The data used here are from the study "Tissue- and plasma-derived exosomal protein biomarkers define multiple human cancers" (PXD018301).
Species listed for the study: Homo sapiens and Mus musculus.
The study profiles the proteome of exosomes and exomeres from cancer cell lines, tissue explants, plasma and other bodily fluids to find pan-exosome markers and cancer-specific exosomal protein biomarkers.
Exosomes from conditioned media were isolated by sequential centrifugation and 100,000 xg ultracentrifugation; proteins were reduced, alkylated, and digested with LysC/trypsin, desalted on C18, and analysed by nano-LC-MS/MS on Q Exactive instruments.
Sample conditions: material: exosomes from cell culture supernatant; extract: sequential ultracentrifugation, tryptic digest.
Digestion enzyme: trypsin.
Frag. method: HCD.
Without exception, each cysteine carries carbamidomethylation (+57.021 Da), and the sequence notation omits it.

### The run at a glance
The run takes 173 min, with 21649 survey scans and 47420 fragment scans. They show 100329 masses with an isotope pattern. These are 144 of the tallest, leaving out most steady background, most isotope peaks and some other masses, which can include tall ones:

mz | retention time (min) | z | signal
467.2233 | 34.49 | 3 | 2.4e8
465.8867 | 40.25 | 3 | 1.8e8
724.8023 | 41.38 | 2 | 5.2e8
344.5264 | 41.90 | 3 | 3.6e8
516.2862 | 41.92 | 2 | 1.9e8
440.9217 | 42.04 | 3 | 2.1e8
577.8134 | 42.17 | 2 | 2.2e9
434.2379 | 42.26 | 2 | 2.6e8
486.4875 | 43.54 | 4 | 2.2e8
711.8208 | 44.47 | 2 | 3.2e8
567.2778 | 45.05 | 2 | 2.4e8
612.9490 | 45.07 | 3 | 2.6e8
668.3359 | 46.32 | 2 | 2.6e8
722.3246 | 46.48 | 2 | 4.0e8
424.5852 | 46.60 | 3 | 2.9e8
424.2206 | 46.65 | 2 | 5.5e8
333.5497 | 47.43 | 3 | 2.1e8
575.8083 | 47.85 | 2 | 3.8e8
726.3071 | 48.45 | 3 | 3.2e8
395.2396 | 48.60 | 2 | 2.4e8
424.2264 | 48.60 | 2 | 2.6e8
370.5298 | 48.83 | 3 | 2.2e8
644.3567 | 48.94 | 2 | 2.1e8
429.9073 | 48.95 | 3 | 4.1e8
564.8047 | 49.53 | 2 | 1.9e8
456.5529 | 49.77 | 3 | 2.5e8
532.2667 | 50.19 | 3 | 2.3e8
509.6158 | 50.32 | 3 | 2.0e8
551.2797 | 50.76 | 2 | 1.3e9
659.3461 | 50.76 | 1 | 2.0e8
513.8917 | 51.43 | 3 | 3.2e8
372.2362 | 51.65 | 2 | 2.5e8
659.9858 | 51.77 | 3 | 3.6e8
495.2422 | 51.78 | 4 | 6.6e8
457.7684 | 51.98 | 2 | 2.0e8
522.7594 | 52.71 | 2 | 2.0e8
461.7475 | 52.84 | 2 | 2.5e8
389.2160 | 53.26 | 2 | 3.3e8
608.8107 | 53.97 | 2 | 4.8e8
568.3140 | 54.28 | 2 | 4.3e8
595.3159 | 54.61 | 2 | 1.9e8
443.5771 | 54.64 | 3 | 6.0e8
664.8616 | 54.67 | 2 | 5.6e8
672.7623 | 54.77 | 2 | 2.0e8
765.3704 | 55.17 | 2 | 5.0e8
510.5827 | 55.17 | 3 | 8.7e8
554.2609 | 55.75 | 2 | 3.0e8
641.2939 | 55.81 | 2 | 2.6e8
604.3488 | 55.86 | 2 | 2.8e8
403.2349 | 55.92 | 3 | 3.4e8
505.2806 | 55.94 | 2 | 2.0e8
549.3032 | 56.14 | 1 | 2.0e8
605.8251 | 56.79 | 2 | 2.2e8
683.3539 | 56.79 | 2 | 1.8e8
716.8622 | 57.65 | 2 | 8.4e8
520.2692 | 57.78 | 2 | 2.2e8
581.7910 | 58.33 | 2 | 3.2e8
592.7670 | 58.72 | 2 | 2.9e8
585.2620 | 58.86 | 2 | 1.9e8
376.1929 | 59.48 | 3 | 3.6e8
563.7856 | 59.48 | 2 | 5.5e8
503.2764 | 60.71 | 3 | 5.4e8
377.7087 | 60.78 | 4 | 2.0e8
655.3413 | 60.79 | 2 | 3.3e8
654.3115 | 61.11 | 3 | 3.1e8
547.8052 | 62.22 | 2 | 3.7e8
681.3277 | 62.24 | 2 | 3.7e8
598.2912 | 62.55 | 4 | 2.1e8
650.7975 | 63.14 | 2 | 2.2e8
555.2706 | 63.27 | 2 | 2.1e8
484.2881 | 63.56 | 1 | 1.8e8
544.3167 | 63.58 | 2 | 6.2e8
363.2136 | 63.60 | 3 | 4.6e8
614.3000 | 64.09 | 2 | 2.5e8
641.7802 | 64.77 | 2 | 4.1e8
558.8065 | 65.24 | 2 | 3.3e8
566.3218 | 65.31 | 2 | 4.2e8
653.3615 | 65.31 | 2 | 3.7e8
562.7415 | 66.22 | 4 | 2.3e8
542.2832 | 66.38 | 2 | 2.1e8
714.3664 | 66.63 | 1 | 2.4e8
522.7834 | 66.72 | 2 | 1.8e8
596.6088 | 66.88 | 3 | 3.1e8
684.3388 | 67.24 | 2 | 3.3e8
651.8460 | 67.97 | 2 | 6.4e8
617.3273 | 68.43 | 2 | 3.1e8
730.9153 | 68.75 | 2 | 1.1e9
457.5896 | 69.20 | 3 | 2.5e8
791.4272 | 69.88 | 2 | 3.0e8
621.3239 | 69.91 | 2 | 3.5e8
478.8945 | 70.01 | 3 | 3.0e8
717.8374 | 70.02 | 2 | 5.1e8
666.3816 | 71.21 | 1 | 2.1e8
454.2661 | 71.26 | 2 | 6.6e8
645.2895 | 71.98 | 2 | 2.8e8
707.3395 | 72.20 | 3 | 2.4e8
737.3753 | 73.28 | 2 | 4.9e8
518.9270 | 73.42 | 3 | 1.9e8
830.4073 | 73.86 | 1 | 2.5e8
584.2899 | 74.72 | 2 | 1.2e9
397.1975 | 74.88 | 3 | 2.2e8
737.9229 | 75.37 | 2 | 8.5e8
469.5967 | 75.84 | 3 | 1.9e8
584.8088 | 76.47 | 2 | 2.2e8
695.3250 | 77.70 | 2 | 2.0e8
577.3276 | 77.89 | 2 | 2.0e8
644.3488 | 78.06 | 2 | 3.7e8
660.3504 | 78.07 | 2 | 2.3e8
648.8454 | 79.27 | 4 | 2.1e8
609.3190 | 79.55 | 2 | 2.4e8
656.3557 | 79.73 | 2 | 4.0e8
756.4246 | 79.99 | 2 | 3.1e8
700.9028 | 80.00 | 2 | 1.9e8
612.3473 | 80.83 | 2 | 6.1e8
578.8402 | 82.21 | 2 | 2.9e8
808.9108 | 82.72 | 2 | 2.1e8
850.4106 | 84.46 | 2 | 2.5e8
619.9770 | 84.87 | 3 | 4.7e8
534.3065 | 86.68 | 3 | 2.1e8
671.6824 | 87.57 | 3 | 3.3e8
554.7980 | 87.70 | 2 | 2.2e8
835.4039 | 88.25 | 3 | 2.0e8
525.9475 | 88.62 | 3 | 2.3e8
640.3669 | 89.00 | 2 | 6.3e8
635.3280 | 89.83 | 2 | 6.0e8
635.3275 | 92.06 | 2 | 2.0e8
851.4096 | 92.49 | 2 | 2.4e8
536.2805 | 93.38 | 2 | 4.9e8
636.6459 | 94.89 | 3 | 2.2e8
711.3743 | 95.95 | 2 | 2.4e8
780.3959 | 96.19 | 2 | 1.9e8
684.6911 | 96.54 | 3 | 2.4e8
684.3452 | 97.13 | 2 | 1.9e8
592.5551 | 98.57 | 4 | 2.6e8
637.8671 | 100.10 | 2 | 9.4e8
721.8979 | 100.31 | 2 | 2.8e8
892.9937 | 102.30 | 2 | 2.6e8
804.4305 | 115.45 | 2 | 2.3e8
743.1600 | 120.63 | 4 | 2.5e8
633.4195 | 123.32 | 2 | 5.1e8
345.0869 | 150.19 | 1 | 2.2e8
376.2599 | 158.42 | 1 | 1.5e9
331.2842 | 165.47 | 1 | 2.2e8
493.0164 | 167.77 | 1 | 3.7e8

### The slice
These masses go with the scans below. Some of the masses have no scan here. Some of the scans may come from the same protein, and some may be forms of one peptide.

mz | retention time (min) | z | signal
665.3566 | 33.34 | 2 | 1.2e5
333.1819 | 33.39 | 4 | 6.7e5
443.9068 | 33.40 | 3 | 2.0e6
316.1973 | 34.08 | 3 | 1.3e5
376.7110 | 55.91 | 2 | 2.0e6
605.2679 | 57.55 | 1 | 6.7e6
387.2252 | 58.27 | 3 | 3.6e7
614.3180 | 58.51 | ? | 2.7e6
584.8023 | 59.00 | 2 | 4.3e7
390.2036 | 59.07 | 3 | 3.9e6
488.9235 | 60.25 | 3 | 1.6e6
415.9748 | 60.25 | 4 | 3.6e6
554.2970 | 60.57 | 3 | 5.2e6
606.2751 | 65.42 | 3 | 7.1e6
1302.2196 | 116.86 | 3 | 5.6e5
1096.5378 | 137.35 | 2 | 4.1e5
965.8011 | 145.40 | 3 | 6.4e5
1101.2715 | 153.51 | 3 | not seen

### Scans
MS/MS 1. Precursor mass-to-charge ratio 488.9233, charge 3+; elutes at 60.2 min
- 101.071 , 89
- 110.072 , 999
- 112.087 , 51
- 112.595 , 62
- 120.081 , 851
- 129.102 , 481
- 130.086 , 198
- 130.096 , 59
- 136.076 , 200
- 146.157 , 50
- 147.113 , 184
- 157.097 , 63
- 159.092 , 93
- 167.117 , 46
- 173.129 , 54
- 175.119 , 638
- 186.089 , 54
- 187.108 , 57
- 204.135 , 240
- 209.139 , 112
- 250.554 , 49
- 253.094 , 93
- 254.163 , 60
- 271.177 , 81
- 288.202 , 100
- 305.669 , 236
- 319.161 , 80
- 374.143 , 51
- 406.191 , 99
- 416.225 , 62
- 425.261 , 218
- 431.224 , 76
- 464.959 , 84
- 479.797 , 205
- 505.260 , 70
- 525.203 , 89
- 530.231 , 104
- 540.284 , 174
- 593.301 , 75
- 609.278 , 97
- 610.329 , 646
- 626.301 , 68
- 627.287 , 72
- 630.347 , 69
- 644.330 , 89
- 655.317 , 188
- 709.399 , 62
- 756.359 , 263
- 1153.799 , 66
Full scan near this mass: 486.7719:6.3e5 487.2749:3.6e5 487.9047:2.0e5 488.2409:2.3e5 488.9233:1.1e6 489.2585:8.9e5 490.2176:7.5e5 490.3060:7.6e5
Call: PRLQDVTDDHIR
Probability: 99%
From: Flavin reductase (NADPH) (Blvrb, Q923D2, Mus musculus)
Matched peaks:
- 101.071 , 89 imm(Q)
- 110.072 , 999 imm(H)
- 112.087 , 51 imm(R-NH3)
- 112.595 , 62 unknown
- 120.081 , 851 unknown
- 129.102 , 481 unknown
- 130.086 , 198 unknown
- 130.096 , 59 unknown
- 136.076 , 200 unknown
- 146.157 , 50 unknown
- 147.113 , 184 unknown
- 157.097 , 63 unknown
- 159.092 , 93 unknown
- 167.117 , 46 unknown
- 173.129 , 54 unknown
- 175.119 , 638 y1
- 186.089 , 54 unknown
- 187.108 , 57 unknown
- 204.135 , 240 unknown
- 209.139 , 112 unknown
- 250.554 , 49 unknown
- 253.094 , 93 DH internal
- 254.163 , 60 b2
- 271.177 , 81 y2-NH3
- 288.202 , 100 y2
- 305.669 , 236 b5++
- 319.161 , 80 y5-H2O++
- 374.143 , 51 unknown
- 406.191 , 99 unknown
- 416.225 , 62 unknown
- 425.261 , 218 y3
- 431.224 , 76 unknown
- 464.959 , 84 unknown
- 479.797 , 205 unknown
- 505.260 , 70 unknown
- 525.203 , 89 unknown
- 530.231 , 104 unknown
- 540.284 , 174 y4
- 593.301 , 75 b5-NH3
- 609.278 , 97 unknown
- 610.329 , 646 b5
- 626.301 , 68 unknown
- 627.287 , 72 unknown
- 630.347 , 69 unknown
- 644.330 , 89 unknown
- 655.317 , 188 y5
- 709.399 , 62 b6
- 756.359 , 263 y6
- 1153.799 , 66 unknown

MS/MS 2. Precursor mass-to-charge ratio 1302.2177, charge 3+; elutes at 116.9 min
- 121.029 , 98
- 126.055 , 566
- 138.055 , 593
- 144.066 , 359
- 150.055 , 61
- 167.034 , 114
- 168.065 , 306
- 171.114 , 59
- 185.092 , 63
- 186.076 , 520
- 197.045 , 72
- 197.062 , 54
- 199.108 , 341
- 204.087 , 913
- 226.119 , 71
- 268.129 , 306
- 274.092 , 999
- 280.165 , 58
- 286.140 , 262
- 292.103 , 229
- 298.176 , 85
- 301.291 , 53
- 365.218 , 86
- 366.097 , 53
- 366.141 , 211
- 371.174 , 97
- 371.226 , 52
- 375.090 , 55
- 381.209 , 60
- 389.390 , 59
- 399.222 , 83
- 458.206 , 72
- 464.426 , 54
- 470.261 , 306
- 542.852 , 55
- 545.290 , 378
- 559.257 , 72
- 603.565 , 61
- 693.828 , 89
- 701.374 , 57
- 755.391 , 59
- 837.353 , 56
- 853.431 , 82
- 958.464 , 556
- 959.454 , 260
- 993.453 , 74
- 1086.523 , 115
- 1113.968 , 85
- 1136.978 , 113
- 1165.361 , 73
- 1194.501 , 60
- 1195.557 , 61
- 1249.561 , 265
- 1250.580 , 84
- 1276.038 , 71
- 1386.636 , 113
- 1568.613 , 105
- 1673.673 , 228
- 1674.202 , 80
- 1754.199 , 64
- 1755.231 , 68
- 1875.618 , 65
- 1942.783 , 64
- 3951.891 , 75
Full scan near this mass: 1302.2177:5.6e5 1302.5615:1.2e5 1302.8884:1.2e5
Call: TPSICPLFCDYYN(deam)PEGQCEWHYQPCGVPCLR
Probability: 85%
From: Mucin-5AC (MUC5AC, P98088)
Matched peaks:
- 121.029 , 98 unknown
- 126.055 , 566 unknown
- 138.055 , 593 unknown
- 144.066 , 359 unknown
- 150.055 , 61 unknown
- 167.034 , 114 unknown
- 168.065 , 306 unknown
- 171.114 , 59 a2
- 185.092 , 63 unknown
- 186.076 , 520 unknown
- 197.045 , 72 unknown
- 197.062 , 54 unknown
- 199.108 , 341 b2
- 204.087 , 913 unknown
- 226.119 , 71 unknown
- 268.129 , 306 b3-H2O
- 274.092 , 999 unknown
- 280.165 , 58 PSI-H2O internal
- 286.140 , 262 b3
- 292.103 , 229 unknown
- 298.176 , 85 PSI internal
- 301.291 , 53 unknown
- 365.218 , 86 unknown
- 366.097 , 53 unknown
- 366.141 , 211 unknown
- 371.174 , 97 ICP internal
- 371.226 , 52 a4
- 375.090 , 55 unknown
- 381.209 , 60 b4-H2O
- 389.390 , 59 unknown
- 399.222 , 83 b4
- 458.206 , 72 PSIC internal
- 464.426 , 54 unknown
- 470.261 , 306 unknown
- 542.852 , 55 unknown
- 545.290 , 378 y4
- 559.257 , 72 b5
- 603.565 , 61 unknown
- 693.828 , 89 y11++
- 701.374 , 57 y6
- 755.391 , 59 unknown
- 837.353 , 56 unknown
- 853.431 , 82 unknown
- 958.464 , 556 y8
- 959.454 , 260 unknown
- 993.453 , 74 unknown
- 1086.523 , 115 y9
- 1113.968 , 85 unknown
- 1136.978 , 113 y18++
- 1165.361 , 73 unknown
- 1194.501 , 60 y19++
- 1195.557 , 61 unknown
- 1249.561 , 265 y10
- 1250.580 , 84 unknown
- 1276.038 , 71 y20++
- 1386.636 , 113 y11
- 1568.613 , 105 y24++
- 1673.673 , 228 y26++
- 1674.202 , 80 unknown
- 1754.199 , 64 unknown
- 1755.231 , 68 unknown
- 1875.618 , 65 unknown
- 1942.783 , 64 unknown
- 3951.891 , 75 unknown

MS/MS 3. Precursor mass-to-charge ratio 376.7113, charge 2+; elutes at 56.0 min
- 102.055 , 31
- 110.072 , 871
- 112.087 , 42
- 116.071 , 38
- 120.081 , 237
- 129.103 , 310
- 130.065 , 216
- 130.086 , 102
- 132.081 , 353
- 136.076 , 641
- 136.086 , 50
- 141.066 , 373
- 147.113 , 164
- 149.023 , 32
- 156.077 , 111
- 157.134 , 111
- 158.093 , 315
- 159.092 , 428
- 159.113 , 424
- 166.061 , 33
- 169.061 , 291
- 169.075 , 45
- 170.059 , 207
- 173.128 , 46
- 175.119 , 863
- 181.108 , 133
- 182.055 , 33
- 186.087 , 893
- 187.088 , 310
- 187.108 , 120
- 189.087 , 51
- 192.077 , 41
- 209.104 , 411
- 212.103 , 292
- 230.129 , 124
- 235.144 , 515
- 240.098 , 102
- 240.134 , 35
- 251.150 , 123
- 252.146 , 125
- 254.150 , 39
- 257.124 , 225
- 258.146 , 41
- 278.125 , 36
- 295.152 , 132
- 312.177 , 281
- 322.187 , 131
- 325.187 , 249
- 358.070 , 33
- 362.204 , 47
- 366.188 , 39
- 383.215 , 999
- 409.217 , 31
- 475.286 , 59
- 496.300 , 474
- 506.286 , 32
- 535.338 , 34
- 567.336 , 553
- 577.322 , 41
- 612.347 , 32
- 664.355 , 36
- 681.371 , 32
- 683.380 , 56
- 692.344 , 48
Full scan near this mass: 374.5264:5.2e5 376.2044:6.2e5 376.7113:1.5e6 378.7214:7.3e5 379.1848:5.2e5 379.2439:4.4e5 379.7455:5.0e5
Call: ANAHALR
Probability: 90%
From: Tyrosine--tRNA ligase, mitochondrial (Yars2, Q8BYL4, Mus musculus)
Matched peaks:
- 102.055 , 31 unknown
- 110.072 , 871 imm(H)
- 112.087 , 42 imm(R-NH3)
- 116.071 , 38 unknown
- 120.081 , 237 unknown
- 129.103 , 310 unknown
- 130.065 , 216 unknown
- 130.086 , 102 unknown
- 132.081 , 353 unknown
- 136.076 , 641 unknown
- 136.086 , 50 unknown
- 141.066 , 373 unknown
- 147.113 , 164 unknown
- 149.023 , 32 unknown
- 156.077 , 111 unknown
- 157.134 , 111 unknown
- 158.093 , 315 a2
- 159.092 , 428 unknown
- 159.113 , 424 unknown
- 166.061 , 33 unknown
- 169.061 , 291 b2-NH3
- 169.075 , 45 unknown
- 170.059 , 207 unknown
- 173.128 , 46 unknown
- 175.119 , 863 y1
- 181.108 , 133 unknown
- 182.055 , 33 unknown
- 186.087 , 893 b2
- 187.088 , 310 unknown
- 187.108 , 120 unknown
- 189.087 , 51 unknown
- 192.077 , 41 unknown
- 209.104 , 411 unknown
- 212.103 , 292 unknown
- 230.129 , 124 unknown
- 235.144 , 515 unknown
- 240.098 , 102 b3-NH3
- 240.134 , 35 unknown
- 251.150 , 123 unknown
- 252.146 , 125 unknown
- 254.150 , 39 unknown
- 257.124 , 225 b3
- 258.146 , 41 unknown
- 278.125 , 36 unknown
- 295.152 , 132 unknown
- 312.177 , 281 unknown
- 322.187 , 131 HAL internal
- 325.187 , 249 unknown
- 358.070 , 33 unknown
- 362.204 , 47 unknown
- 366.188 , 39 unknown
- 383.215 , 999 unknown
- 409.217 , 31 unknown
- 475.286 , 59 unknown
- 496.300 , 474 y4
- 506.286 , 32 unknown
- 535.338 , 34 unknown
- 567.336 , 553 y5
- 577.322 , 41 unknown
- 612.347 , 32 unknown
- 664.355 , 36 y6-NH3
- 681.371 , 32 unknown
- 683.380 , 56 unknown
- 692.344 , 48 unknown

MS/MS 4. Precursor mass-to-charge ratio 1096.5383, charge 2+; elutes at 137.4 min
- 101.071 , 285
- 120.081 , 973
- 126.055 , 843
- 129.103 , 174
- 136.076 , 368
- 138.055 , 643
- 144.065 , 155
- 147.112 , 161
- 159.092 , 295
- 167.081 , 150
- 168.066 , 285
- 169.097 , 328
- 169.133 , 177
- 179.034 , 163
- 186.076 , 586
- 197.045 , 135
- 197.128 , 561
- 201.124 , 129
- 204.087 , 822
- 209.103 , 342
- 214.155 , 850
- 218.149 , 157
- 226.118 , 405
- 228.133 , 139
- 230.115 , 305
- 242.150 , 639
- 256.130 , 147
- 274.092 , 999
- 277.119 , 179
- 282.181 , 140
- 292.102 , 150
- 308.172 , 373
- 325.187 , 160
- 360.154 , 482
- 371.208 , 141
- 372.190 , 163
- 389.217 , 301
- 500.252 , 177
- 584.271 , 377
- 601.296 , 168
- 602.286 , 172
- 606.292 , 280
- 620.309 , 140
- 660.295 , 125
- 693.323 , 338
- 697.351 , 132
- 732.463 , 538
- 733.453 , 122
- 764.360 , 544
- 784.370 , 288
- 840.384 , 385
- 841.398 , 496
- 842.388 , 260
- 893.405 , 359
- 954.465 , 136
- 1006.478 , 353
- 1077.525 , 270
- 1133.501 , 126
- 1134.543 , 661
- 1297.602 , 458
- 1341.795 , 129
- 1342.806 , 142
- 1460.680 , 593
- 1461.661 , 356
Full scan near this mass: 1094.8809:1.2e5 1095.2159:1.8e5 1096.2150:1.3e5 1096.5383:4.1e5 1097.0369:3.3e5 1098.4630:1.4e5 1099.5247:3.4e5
Call: QIFETIYYGALEASCDLAK
Probability: 90%
From: Ribonucleoside-diphosphate reductase large subunit (RRM1, P23921)
Matched peaks:
- 101.071 , 285 a1
- 120.081 , 973 imm(F)
- 126.055 , 843 unknown
- 129.103 , 174 y1-H2O
- 136.076 , 368 imm(Y)
- 138.055 , 643 unknown
- 144.065 , 155 unknown
- 147.112 , 161 y1
- 159.092 , 295 unknown
- 167.081 , 150 unknown
- 168.066 , 285 unknown
- 169.097 , 328 unknown
- 169.133 , 177 unknown
- 179.034 , 163 unknown
- 186.076 , 586 unknown
- 197.045 , 135 unknown
- 197.128 , 561 unknown
- 201.124 , 129 y2-NH3
- 204.087 , 822 unknown
- 209.103 , 342 unknown
- 214.155 , 850 a2
- 218.149 , 157 y2
- 226.118 , 405 unknown
- 228.133 , 139 unknown
- 230.115 , 305 unknown
- 242.150 , 639 b2
- 256.130 , 147 unknown
- 274.092 , 999 unknown
- 277.119 , 179 unknown
- 282.181 , 140 unknown
- 292.102 , 150 unknown
- 308.172 , 373 unknown
- 325.187 , 160 unknown
- 360.154 , 482 unknown
- 371.208 , 141 b3-H2O
- 372.190 , 163 b3-NH3
- 389.217 , 301 b3
- 500.252 , 177 b4-H2O
- 584.271 , 377 unknown
- 601.296 , 168 b5-H2O
- 602.286 , 172 b5-NH3
- 606.292 , 280 y5
- 620.309 , 140 unknown
- 660.295 , 125 unknown
- 693.323 , 338 y6
- 697.351 , 132 unknown
- 732.463 , 538 unknown
- 733.453 , 122 unknown
- 764.360 , 544 y7
- 784.370 , 288 unknown
- 840.384 , 385 unknown
- 841.398 , 496 unknown
- 842.388 , 260 unknown
- 893.405 , 359 y8
- 954.465 , 136 unknown
- 1006.478 , 353 y9
- 1077.525 , 270 y10
- 1133.501 , 126 unknown
- 1134.543 , 661 y11
- 1297.602 , 458 y12
- 1341.795 , 129 unknown
- 1342.806 , 142 unknown
- 1460.680 , 593 y13
- 1461.661 , 356 unknown

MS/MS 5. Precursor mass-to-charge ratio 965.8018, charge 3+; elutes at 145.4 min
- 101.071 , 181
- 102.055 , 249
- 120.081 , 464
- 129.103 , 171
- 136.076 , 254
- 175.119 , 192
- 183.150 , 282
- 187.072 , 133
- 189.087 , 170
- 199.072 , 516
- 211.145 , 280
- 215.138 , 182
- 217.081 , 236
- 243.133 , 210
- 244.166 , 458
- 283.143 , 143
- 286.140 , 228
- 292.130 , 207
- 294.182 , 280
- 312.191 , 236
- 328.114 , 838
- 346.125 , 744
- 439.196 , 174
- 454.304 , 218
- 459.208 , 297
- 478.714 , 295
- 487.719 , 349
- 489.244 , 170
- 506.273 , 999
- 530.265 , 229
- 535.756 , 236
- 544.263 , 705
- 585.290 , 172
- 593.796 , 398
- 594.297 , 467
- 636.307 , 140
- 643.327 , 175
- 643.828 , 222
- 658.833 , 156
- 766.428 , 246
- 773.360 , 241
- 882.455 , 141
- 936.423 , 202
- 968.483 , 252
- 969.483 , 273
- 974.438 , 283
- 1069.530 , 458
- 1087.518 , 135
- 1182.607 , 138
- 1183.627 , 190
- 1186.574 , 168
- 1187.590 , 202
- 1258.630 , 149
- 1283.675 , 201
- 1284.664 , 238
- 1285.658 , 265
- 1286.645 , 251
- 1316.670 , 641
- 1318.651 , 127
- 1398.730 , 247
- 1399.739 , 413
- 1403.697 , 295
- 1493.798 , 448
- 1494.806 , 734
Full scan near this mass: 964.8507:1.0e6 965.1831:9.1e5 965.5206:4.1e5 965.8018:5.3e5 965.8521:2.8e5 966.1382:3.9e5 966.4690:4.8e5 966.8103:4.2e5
Call: DTEIFYQFTSFLSPGIIYHCDLTK
Probability: 90%
From: Prolyl endopeptidase (PREP, P48147)
Matched peaks:
- 101.071 , 181 imm(Q)
- 102.055 , 249 imm(E)
- 120.081 , 464 imm(F)
- 129.103 , 171 y1-H2O
- 136.076 , 254 imm(Y)
- 175.119 , 192 unknown
- 183.150 , 282 unknown
- 187.072 , 133 unknown
- 189.087 , 170 a2
- 199.072 , 516 b2-H2O
- 211.145 , 280 unknown
- 215.138 , 182 unknown
- 217.081 , 236 b2
- 243.133 , 210 unknown
- 244.166 , 458 unknown
- 283.143 , 143 unknown
- 286.140 , 228 unknown
- 292.130 , 207 unknown
- 294.182 , 280 unknown
- 312.191 , 236 unknown
- 328.114 , 838 b3-H2O
- 346.125 , 744 b3
- 439.196 , 174 FYQ internal
- 454.304 , 218 unknown
- 459.208 , 297 b4
- 478.714 , 295 unknown
- 487.719 , 349 unknown
- 489.244 , 170 unknown
- 506.273 , 999 unknown
- 530.265 , 229 unknown
- 535.756 , 236 unknown
- 544.263 , 705 unknown
- 585.290 , 172 unknown
- 593.796 , 398 unknown
- 594.297 , 467 unknown
- 636.307 , 140 y5
- 643.327 , 175 unknown
- 643.828 , 222 unknown
- 658.833 , 156 y11++
- 766.428 , 246 unknown
- 773.360 , 241 y6
- 882.455 , 141 unknown
- 936.423 , 202 y7
- 968.483 , 252 unknown
- 969.483 , 273 unknown
- 974.438 , 283 unknown
- 1069.530 , 458 unknown
- 1087.518 , 135 unknown
- 1182.607 , 138 unknown
- 1183.627 , 190 unknown
- 1186.574 , 168 unknown
- 1187.590 , 202 unknown
- 1258.630 , 149 unknown
- 1283.675 , 201 unknown
- 1284.664 , 238 unknown
- 1285.658 , 265 unknown
- 1286.645 , 251 unknown
- 1316.670 , 641 y11
- 1318.651 , 127 unknown
- 1398.730 , 247 unknown
- 1399.739 , 413 unknown
- 1403.697 , 295 y12
- 1493.798 , 448 unknown
- 1494.806 , 734 unknown

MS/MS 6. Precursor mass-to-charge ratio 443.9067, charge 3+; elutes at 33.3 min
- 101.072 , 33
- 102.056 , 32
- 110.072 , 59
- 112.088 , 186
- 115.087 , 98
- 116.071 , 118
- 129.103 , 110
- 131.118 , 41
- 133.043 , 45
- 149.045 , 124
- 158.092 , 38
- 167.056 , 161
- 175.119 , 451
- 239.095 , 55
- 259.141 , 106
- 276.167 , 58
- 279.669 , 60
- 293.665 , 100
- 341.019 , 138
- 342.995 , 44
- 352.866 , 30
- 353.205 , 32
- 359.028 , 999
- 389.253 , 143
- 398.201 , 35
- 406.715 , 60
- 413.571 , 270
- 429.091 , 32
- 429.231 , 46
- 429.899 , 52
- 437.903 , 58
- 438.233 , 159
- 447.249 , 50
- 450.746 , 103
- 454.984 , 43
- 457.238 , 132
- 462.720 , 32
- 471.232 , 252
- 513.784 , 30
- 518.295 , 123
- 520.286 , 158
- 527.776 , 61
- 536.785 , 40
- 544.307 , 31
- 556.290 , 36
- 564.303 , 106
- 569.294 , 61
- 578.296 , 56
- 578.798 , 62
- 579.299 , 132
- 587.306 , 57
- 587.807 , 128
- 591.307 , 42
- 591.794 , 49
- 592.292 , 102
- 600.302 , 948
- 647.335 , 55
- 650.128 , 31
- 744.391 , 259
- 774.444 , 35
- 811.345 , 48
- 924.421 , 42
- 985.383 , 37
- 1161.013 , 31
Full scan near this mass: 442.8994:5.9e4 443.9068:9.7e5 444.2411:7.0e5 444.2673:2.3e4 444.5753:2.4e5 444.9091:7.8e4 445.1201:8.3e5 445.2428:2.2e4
Call: ICRRPEEITR
Probability: 99%
From: Mucin-5AC (MUC5AC, P98088)
Matched peaks:
- 101.072 , 33 unknown
- 102.056 , 32 imm(E)
- 110.072 , 59 unknown
- 112.088 , 186 imm(R-NH3)
- 115.087 , 98 unknown
- 116.071 , 118 unknown
- 129.103 , 110 unknown
- 131.118 , 41 unknown
- 133.043 , 45 imm(C(cam))
- 149.045 , 124 unknown
- 158.092 , 38 y1-NH3
- 167.056 , 161 unknown
- 175.119 , 451 y1
- 239.095 , 55 unknown
- 259.141 , 106 y2-NH3
- 276.167 , 58 y2
- 279.669 , 60 unknown
- 293.665 , 100 b4++
- 341.019 , 138 unknown
- 342.995 , 44 unknown
- 352.866 , 30 y8+++
- 353.205 , 32 unknown
- 359.028 , 999 unknown
- 389.253 , 143 y3
- 398.201 , 35 b6-NH3++
- 406.715 , 60 b6++
- 413.571 , 270 unknown
- 429.091 , 32 unknown
- 429.231 , 46 unknown
- 429.899 , 52 unknown
- 437.903 , 58 prec-H2O+++
- 438.233 , 159 prec-NH3+++
- 447.249 , 50 unknown
- 450.746 , 103 y7++
- 454.984 , 43 unknown
- 457.238 , 132 unknown
- 462.720 , 32 b7-NH3++
- 471.232 , 252 b7++
- 513.784 , 30 unknown
- 518.295 , 123 y4
- 520.286 , 158 y8-NH3++
- 527.776 , 61 b8++
- 536.785 , 40 unknown
- 544.307 , 31 unknown
- 556.290 , 36 unknown
- 564.303 , 106 unknown
- 569.294 , 61 b4-NH3
- 578.296 , 56 b9++
- 578.798 , 62 b9++ 13C
- 579.299 , 132 unknown
- 587.306 , 57 unknown
- 587.807 , 128 unknown
- 591.307 , 42 unknown
- 591.794 , 49 unknown
- 592.292 , 102 unknown
- 600.302 , 948 y9-NH3++
- 647.335 , 55 y5
- 650.128 , 31 unknown
- 744.391 , 259 y6
- 774.444 , 35 unknown
- 811.345 , 48 unknown
- 924.421 , 42 b7-NH3
- 985.383 , 37 unknown
- 1161.013 , 31 unknown

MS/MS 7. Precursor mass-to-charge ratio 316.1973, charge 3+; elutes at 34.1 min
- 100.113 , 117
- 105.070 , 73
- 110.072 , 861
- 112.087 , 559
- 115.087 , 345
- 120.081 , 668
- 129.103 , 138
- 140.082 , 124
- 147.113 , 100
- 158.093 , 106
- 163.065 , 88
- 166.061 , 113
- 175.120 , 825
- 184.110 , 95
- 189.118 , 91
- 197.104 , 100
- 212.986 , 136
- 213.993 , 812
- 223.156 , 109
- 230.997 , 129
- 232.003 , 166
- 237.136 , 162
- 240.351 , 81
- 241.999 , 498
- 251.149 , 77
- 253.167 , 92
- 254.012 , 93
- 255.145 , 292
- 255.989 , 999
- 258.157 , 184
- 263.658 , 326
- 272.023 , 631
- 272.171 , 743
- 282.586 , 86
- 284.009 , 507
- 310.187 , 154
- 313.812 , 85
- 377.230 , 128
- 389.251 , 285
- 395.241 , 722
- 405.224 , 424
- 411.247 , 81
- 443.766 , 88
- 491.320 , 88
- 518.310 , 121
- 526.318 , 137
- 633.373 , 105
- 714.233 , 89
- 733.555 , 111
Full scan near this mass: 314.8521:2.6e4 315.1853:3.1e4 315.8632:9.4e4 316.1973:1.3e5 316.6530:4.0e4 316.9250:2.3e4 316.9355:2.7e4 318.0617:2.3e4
Call: RTFLRPR with an M+1 precursor
Probability: 99%
From: Hepatocyte growth factor activator serine protease (HGFAC, Q04756)
Matched peaks:
- 100.113 , 117 unknown
- 105.070 , 73 unknown
- 110.072 , 861 unknown
- 112.087 , 559 imm(R-NH3)
- 115.087 , 345 unknown
- 120.081 , 668 imm(F)
- 129.103 , 138 unknown
- 140.082 , 124 unknown
- 147.113 , 100 unknown
- 158.093 , 106 y1-NH3
- 163.065 , 88 unknown
- 166.061 , 113 unknown
- 175.120 , 825 y1
- 184.110 , 95 unknown
- 189.118 , 91 unknown
- 197.104 , 100 unknown
- 212.986 , 136 unknown
- 213.993 , 812 unknown
- 223.156 , 109 unknown
- 230.997 , 129 unknown
- 232.003 , 166 unknown
- 237.136 , 162 unknown
- 240.351 , 81 unknown
- 241.999 , 498 unknown
- 251.149 , 77 unknown
- 253.167 , 92 unknown
- 254.012 , 93 unknown
- 255.145 , 292 y2-NH3
- 255.989 , 999 unknown
- 258.157 , 184 b2
- 263.658 , 326 unknown
- 272.023 , 631 unknown
- 272.171 , 743 y2
- 282.586 , 86 unknown
- 284.009 , 507 unknown
- 310.187 , 154 prec-NH3+++
- 313.812 , 85 unknown
- 377.230 , 128 a3
- 389.251 , 285 unknown
- 395.241 , 722 y6++
- 405.224 , 424 b3
- 411.247 , 81 y3-NH3
- 443.766 , 88 unknown
- 491.320 , 88 unknown
- 518.310 , 121 b4
- 526.318 , 137 unknown
- 633.373 , 105 unknown
- 714.233 , 89 unknown
- 733.555 , 111 unknown

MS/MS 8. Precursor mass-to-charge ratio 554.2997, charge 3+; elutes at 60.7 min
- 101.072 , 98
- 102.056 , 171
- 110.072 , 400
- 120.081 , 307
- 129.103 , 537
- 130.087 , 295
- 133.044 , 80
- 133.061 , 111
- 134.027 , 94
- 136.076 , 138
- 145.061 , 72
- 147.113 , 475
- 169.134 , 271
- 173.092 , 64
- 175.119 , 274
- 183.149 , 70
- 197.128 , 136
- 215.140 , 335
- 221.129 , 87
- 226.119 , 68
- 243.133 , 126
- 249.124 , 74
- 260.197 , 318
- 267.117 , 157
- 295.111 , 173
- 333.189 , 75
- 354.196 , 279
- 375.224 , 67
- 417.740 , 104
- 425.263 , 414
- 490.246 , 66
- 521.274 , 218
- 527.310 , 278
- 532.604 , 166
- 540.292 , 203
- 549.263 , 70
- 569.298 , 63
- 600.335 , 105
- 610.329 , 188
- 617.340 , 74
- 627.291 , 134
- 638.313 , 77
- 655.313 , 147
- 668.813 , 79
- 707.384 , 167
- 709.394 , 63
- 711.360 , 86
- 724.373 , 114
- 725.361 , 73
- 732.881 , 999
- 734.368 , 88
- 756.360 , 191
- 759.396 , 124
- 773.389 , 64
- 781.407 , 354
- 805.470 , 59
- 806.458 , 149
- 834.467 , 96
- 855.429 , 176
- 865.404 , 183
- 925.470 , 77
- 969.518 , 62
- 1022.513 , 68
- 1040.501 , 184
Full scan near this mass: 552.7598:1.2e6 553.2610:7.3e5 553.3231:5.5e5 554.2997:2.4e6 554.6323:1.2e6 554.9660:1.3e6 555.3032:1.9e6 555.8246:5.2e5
Compared with scan 1, this peptide measures about 196.13 Da heavier. Recurring here: scan 1's y1, y3, y4, y5 and y6. Moved by the same mass: that scan's b5 to 806.458 (b7 here).
Call: VPPRLQDVTDDHIR
Probability: 99%
From: Flavin reductase (NADPH) (Blvrb, Q923D2, Mus musculus)
Matched peaks:
- 101.072 , 98 imm(Q)
- 102.056 , 171 unknown
- 110.072 , 400 imm(H)
- 120.081 , 307 unknown
- 129.103 , 537 unknown
- 130.087 , 295 unknown
- 133.044 , 80 unknown
- 133.061 , 111 unknown
- 134.027 , 94 unknown
- 136.076 , 138 unknown
- 145.061 , 72 unknown
- 147.113 , 475 unknown
- 169.134 , 271 a2
- 173.092 , 64 unknown
- 175.119 , 274 y1
- 183.149 , 70 unknown
- 197.128 , 136 b2
- 215.140 , 335 unknown
- 221.129 , 87 unknown
- 226.119 , 68 unknown
- 243.133 , 126 unknown
- 249.124 , 74 unknown
- 260.197 , 318 unknown
- 267.117 , 157 unknown
- 295.111 , 173 unknown
- 333.189 , 75 unknown
- 354.196 , 279 unknown
- 375.224 , 67 unknown
- 417.740 , 104 unknown
- 425.263 , 414 y3
- 490.246 , 66 unknown
- 521.274 , 218 y13+++
- 527.310 , 278 unknown
- 532.604 , 166 unknown
- 540.292 , 203 y4
- 549.263 , 70 unknown
- 569.298 , 63 unknown
- 600.335 , 105 unknown
- 610.329 , 188 PRLQD internal
- 617.340 , 74 unknown
- 627.291 , 134 unknown
- 638.313 , 77 unknown
- 655.313 , 147 y5
- 668.813 , 79 unknown
- 707.384 , 167 PPRLQD internal
- 709.394 , 63 PRLQDV internal
- 711.360 , 86 unknown
- 724.373 , 114 y12-NH3++
- 725.361 , 73 unknown
- 732.881 , 999 y12++
- 734.368 , 88 unknown
- 756.360 , 191 y6
- 759.396 , 124 unknown
- 773.389 , 64 unknown
- 781.407 , 354 y13++
- 805.470 , 59 unknown
- 806.458 , 149 b7
- 834.467 , 96 unknown
- 855.429 , 176 y7
- 865.404 , 183 unknown
- 925.470 , 77 unknown
- 969.518 , 62 unknown
- 1022.513 , 68 unknown
- 1040.501 , 184 unknown

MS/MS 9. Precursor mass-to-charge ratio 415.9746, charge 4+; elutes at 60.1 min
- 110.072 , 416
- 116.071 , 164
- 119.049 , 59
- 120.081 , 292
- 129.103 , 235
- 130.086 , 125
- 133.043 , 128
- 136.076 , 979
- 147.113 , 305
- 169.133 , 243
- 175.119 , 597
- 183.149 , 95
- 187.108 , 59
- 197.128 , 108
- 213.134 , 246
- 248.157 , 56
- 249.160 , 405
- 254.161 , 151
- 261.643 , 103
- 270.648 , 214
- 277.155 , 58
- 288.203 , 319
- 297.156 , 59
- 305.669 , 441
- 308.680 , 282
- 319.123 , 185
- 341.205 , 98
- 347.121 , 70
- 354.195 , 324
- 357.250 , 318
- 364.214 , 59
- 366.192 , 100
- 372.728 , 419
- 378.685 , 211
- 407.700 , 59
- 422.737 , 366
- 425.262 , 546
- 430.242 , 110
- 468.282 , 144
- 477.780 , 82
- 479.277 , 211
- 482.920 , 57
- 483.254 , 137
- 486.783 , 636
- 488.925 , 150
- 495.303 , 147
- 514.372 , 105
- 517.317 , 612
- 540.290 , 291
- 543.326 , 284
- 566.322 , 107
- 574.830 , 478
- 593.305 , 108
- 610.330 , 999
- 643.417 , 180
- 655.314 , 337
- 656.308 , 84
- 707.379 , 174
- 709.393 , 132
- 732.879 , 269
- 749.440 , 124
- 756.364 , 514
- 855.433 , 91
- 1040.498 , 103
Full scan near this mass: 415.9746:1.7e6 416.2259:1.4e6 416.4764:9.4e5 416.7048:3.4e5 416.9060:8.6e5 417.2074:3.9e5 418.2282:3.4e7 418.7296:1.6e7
The same neutral mass as scan 8, at another charge. Shared peaks include that scan's b2, y1, y3, y4, y5, y6, y7 and y12++.
Call: VPPRLQDVTDDHIR
Probability: 99%
From: Flavin reductase (NADPH) (Blvrb, Q923D2, Mus musculus)
Matched peaks:
- 110.072 , 416 imm(H)
- 116.071 , 164 unknown
- 119.049 , 59 unknown
- 120.081 , 292 unknown
- 129.103 , 235 unknown
- 130.086 , 125 unknown
- 133.043 , 128 unknown
- 136.076 , 979 unknown
- 147.113 , 305 unknown
- 169.133 , 243 a2
- 175.119 , 597 y1
- 183.149 , 95 unknown
- 187.108 , 59 unknown
- 197.128 , 108 b2
- 213.134 , 246 y3++
- 248.157 , 56 unknown
- 249.160 , 405 unknown
- 254.161 , 151 unknown
- 261.643 , 103 y4-H2O++
- 270.648 , 214 y4++
- 277.155 , 58 unknown
- 288.203 , 319 y2
- 297.156 , 59 unknown
- 305.669 , 441 unknown
- 308.680 , 282 unknown
- 319.123 , 185 unknown
- 341.205 , 98 unknown
- 347.121 , 70 unknown
- 354.195 , 324 unknown
- 357.250 , 318 unknown
- 364.214 , 59 unknown
- 366.192 , 100 unknown
- 372.728 , 419 unknown
- 378.685 , 211 y6++
- 407.700 , 59 unknown
- 422.737 , 366 unknown
- 425.262 , 546 y3
- 430.242 , 110 unknown
- 468.282 , 144 unknown
- 477.780 , 82 unknown
- 479.277 , 211 unknown
- 482.920 , 57 unknown
- 483.254 , 137 unknown
- 486.783 , 636 unknown
- 488.925 , 150 y12+++
- 495.303 , 147 PRLQ internal
- 514.372 , 105 unknown
- 517.317 , 612 unknown
- 540.290 , 291 y4
- 543.326 , 284 unknown
- 566.322 , 107 unknown
- 574.830 , 478 unknown
- 593.305 , 108 unknown
- 610.330 , 999 PRLQD internal
- 643.417 , 180 unknown
- 655.314 , 337 y5
- 656.308 , 84 unknown
- 707.379 , 174 PPRLQD internal
- 709.393 , 132 unknown
- 732.879 , 269 y12++
- 749.440 , 124 unknown
- 756.364 , 514 y6
- 855.433 , 91 y7
- 1040.498 , 103 unknown

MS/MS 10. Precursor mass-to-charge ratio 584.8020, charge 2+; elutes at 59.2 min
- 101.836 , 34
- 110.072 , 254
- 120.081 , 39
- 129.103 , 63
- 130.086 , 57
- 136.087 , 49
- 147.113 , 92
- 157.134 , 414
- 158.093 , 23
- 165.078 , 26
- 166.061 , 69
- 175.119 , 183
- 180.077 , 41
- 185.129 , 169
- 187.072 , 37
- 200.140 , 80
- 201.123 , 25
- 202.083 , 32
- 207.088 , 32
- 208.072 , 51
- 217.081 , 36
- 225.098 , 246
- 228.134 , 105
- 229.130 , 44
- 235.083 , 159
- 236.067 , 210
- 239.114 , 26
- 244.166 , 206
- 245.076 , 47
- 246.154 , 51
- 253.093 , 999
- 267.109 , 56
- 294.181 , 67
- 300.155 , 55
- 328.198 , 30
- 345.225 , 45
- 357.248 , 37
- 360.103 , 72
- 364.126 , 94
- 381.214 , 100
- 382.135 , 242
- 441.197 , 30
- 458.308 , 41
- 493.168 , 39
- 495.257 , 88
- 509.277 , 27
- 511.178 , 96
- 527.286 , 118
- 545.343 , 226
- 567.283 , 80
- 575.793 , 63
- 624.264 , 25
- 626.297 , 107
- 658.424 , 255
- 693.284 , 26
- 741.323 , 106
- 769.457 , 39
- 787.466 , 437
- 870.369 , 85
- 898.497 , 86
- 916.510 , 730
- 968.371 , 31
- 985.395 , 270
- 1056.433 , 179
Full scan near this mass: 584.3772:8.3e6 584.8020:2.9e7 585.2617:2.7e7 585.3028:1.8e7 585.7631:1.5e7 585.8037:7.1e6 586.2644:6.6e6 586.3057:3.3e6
Call: EHDQ(deam)LIEKR
Probability: 99%
From: Exportin-1 (XPO1, O14980)
Matched peaks:
- 101.836 , 34 unknown
- 110.072 , 254 imm(H)
- 120.081 , 39 unknown
- 129.103 , 63 unknown
- 130.086 , 57 unknown
- 136.087 , 49 unknown
- 147.113 , 92 unknown
- 157.134 , 414 unknown
- 158.093 , 23 y1-NH3
- 165.078 , 26 unknown
- 166.061 , 69 unknown
- 175.119 , 183 y1
- 180.077 , 41 unknown
- 185.129 , 169 unknown
- 187.072 , 37 unknown
- 200.140 , 80 unknown
- 201.123 , 25 unknown
- 202.083 , 32 unknown
- 207.088 , 32 unknown
- 208.072 , 51 unknown
- 217.081 , 36 unknown
- 225.098 , 246 unknown
- 228.134 , 105 unknown
- 229.130 , 44 unknown
- 235.083 , 159 unknown
- 236.067 , 210 unknown
- 239.114 , 26 a2
- 244.166 , 206 unknown
- 245.076 , 47 unknown
- 246.154 , 51 unknown
- 253.093 , 999 unknown
- 267.109 , 56 b2
- 294.181 , 67 unknown
- 300.155 , 55 unknown
- 328.198 , 30 unknown
- 345.225 , 45 unknown
- 357.248 , 37 unknown
- 360.103 , 72 unknown
- 364.126 , 94 b3-H2O
- 381.214 , 100 unknown
- 382.135 , 242 b3
- 441.197 , 30 unknown
- 458.308 , 41 unknown
- 493.168 , 39 b4-H2O
- 495.257 , 88 unknown
- 509.277 , 27 unknown
- 511.178 , 96 b4
- 527.286 , 118 unknown
- 545.343 , 226 y4
- 567.283 , 80 unknown
- 575.793 , 63 prec-H2O++
- 624.264 , 25 b5
- 626.297 , 107 unknown
- 658.424 , 255 y5
- 693.284 , 26 unknown
- 741.323 , 106 unknown
- 769.457 , 39 y6-H2O
- 787.466 , 437 y6
- 870.369 , 85 unknown
- 898.497 , 86 unknown
- 916.510 , 730 unknown
- 968.371 , 31 unknown
- 985.395 , 270 unknown
- 1056.433 , 179 unknown

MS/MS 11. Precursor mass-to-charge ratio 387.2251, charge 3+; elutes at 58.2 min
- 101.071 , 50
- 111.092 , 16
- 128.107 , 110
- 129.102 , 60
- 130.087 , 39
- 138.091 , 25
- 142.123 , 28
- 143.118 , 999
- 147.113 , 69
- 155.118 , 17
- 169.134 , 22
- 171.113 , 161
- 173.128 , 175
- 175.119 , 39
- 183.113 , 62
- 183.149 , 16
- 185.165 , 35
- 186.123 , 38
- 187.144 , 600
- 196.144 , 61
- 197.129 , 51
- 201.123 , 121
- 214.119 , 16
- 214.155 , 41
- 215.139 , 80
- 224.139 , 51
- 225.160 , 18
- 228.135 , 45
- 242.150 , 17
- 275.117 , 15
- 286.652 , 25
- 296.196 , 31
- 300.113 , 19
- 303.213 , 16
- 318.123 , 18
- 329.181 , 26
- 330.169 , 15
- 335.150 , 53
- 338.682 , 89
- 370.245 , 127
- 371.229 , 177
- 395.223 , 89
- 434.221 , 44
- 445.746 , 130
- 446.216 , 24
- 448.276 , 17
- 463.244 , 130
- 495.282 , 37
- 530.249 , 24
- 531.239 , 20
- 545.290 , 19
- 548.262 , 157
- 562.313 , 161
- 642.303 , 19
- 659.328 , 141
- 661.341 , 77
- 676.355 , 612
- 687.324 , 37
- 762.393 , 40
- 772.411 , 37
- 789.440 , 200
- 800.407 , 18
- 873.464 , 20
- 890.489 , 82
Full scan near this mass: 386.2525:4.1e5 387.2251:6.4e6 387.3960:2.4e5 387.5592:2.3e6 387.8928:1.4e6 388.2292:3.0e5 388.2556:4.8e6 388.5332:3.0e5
Call: KLELSSNQIK
Probability: 25%
From: Toll-like receptor 3 (TLR3, O15455), if the peptide is right
Matched peaks:
- 101.071 , 50 imm(Q)
- 111.092 , 16 unknown
- 128.107 , 110 unknown
- 129.102 , 60 y1-H2O
- 130.087 , 39 y1-NH3
- 138.091 , 25 unknown
- 142.123 , 28 unknown
- 143.118 , 999 unknown
- 147.113 , 69 y1
- 155.118 , 17 unknown
- 169.134 , 22 unknown
- 171.113 , 161 unknown
- 173.128 , 175 unknown
- 175.119 , 39 unknown
- 183.113 , 62 unknown
- 183.149 , 16 unknown
- 185.165 , 35 unknown
- 186.123 , 38 unknown
- 187.144 , 600 unknown
- 196.144 , 61 unknown
- 197.129 , 51 unknown
- 201.123 , 121 unknown
- 214.119 , 16 unknown
- 214.155 , 41 unknown
- 215.139 , 80 unknown
- 224.139 , 51 unknown
- 225.160 , 18 b2-NH3
- 228.135 , 45 unknown
- 242.150 , 17 unknown
- 275.117 , 15 unknown
- 286.652 , 25 y5-NH3++
- 296.196 , 31 unknown
- 300.113 , 19 unknown
- 303.213 , 16 unknown
- 318.123 , 18 unknown
- 329.181 , 26 unknown
- 330.169 , 15 y6-NH3++
- 335.150 , 53 unknown
- 338.682 , 89 y6++
- 370.245 , 127 y3-H2O
- 371.229 , 177 b3
- 395.223 , 89 y7++
- 434.221 , 44 unknown
- 445.746 , 130 unknown
- 446.216 , 24 unknown
- 448.276 , 17 unknown
- 463.244 , 130 unknown
- 495.282 , 37 unknown
- 530.249 , 24 unknown
- 531.239 , 20 unknown
- 545.290 , 19 unknown
- 548.262 , 157 unknown
- 562.313 , 161 unknown
- 642.303 , 19 unknown
- 659.328 , 141 y6-NH3
- 661.341 , 77 unknown
- 676.355 , 612 y6
- 687.324 , 37 unknown
- 762.393 , 40 unknown
- 772.411 , 37 b7
- 789.440 , 200 y7
- 800.407 , 18 unknown
- 873.464 , 20 unknown
- 890.489 , 82 unknown

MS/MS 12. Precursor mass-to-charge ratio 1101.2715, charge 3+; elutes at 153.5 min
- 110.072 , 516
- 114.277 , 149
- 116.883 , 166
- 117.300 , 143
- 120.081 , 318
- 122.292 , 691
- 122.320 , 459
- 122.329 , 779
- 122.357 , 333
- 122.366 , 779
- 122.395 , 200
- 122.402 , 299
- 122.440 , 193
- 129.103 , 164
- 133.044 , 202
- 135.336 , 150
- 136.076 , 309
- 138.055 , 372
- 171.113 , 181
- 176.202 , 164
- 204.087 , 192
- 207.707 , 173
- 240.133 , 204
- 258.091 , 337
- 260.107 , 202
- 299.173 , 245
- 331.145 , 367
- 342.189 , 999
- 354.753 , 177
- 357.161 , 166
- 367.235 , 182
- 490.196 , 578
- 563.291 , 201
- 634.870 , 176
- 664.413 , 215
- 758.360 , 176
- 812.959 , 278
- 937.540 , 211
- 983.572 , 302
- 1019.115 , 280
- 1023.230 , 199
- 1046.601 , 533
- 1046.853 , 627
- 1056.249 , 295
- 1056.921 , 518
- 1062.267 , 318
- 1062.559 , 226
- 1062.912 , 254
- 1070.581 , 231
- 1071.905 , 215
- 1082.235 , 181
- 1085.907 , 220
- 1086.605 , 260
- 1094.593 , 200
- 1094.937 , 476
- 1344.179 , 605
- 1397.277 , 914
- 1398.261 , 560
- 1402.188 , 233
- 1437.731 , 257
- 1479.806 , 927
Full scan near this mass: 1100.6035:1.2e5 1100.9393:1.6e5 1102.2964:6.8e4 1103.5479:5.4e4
Call: N(deam)ILQLHDLTTGALLKTFPLDVGSIVGYSGQK with an M+2 precursor
Probability: 40%
Also possible: NILQLHDLTTGALLKTFPLDVGSIVGYSGQK with an M+3 precursor (confidence 15%)
The 1 Da shift has two readings: isotope or deamidation.
From: Prolyl endopeptidase (PREP, P48147), if the peptide is right
Matched peaks for the leading candidate:
- 110.072 , 516 imm(H)
- 114.277 , 149 unknown
- 116.883 , 166 unknown
- 117.300 , 143 unknown
- 120.081 , 318 imm(F)
- 122.292 , 691 unknown
- 122.320 , 459 unknown
- 122.329 , 779 unknown
- 122.357 , 333 unknown
- 122.366 , 779 unknown
- 122.395 , 200 unknown
- 122.402 , 299 unknown
- 122.440 , 193 unknown
- 129.103 , 164 y1-H2O
- 133.044 , 202 unknown
- 135.336 , 150 unknown
- 136.076 , 309 imm(Y)
- 138.055 , 372 unknown
- 171.113 , 181 unknown
- 176.202 , 164 unknown
- 204.087 , 192 unknown
- 207.707 , 173 unknown
- 240.133 , 204 unknown
- 258.091 , 337 unknown
- 260.107 , 202 unknown
- 299.173 , 245 unknown
- 331.145 , 367 unknown
- 342.189 , 999 unknown
- 354.753 , 177 unknown
- 357.161 , 166 unknown
- 367.235 , 182 unknown
- 490.196 , 578 unknown
- 563.291 , 201 unknown
- 634.870 , 176 unknown
- 664.413 , 215 unknown
- 758.360 , 176 unknown
- 812.959 , 278 unknown
- 937.540 , 211 unknown
- 983.572 , 302 unknown
- 1019.115 , 280 unknown
- 1023.230 , 199 unknown
- 1046.601 , 533 unknown
- 1046.853 , 627 unknown
- 1056.249 , 295 unknown
- 1056.921 , 518 unknown
- 1062.267 , 318 unknown
- 1062.559 , 226 unknown
- 1062.912 , 254 unknown
- 1070.581 , 231 unknown
- 1071.905 , 215 unknown
- 1082.235 , 181 unknown
- 1085.907 , 220 unknown
- 1086.605 , 260 unknown
- 1094.593 , 200 y11
- 1094.937 , 476 prec-NH3+++
- 1344.179 , 605 unknown
- 1397.277 , 914 unknown
- 1398.261 , 560 unknown
- 1402.188 , 233 unknown
- 1437.731 , 257 unknown
- 1479.806 , 927 y28++

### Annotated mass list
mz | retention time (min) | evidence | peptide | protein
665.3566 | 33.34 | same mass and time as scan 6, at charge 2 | ICRRPEEITR | MUC5AC
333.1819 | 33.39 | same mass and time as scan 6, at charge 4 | ICRRPEEITR | MUC5AC
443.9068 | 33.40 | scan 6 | ICRRPEEITR | MUC5AC
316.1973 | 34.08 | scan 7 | RTFLRPR with an M+1 precursor | HGFAC
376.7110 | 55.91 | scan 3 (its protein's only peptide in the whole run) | ANAHALR | Yars2 (rests on one peptide)
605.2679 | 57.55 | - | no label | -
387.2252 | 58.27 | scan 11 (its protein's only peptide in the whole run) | KLELSSNQIK (only a guess) | TLR3, if the peptide is right (rests on one peptide)
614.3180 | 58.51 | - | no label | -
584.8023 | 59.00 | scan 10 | EHDQ(deam)LIEKR | XPO1
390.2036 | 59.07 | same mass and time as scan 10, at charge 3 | EHDQ(deam)LIEKR | XPO1
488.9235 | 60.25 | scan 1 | PRLQDVTDDHIR | Blvrb
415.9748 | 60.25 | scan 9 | VPPRLQDVTDDHIR | Blvrb
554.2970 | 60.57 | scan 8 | VPPRLQDVTDDHIR | Blvrb
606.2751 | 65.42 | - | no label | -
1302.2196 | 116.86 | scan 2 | TPSICPLFCDYYN(deam)PEGQCEWHYQPCGVPCLR | MUC5AC
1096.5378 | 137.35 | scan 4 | QIFETIYYGALEASCDLAK | RRM1
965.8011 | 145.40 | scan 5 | DTEIFYQFTSFLSPGIIYHCDLTK | PREP
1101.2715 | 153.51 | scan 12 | N(deam)ILQLHDLTTGALLKTFPLDVGSIVGYSGQK with an M+2 precursor (only a guess) | PREP, if the peptide is right

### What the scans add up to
- Scans 1, 8 and 9: 2 peptides of Flavin reductase (NADPH) (Blvrb, Q923D2, Mus musculus). These scans cover residues 121-134 of its 206 residues.
- Scans 2 and 6: 2 peptides of Mucin-5AC (MUC5AC, P98088). These scans cover residues 1157-1187 and 1780-1789 of its 5654 residues.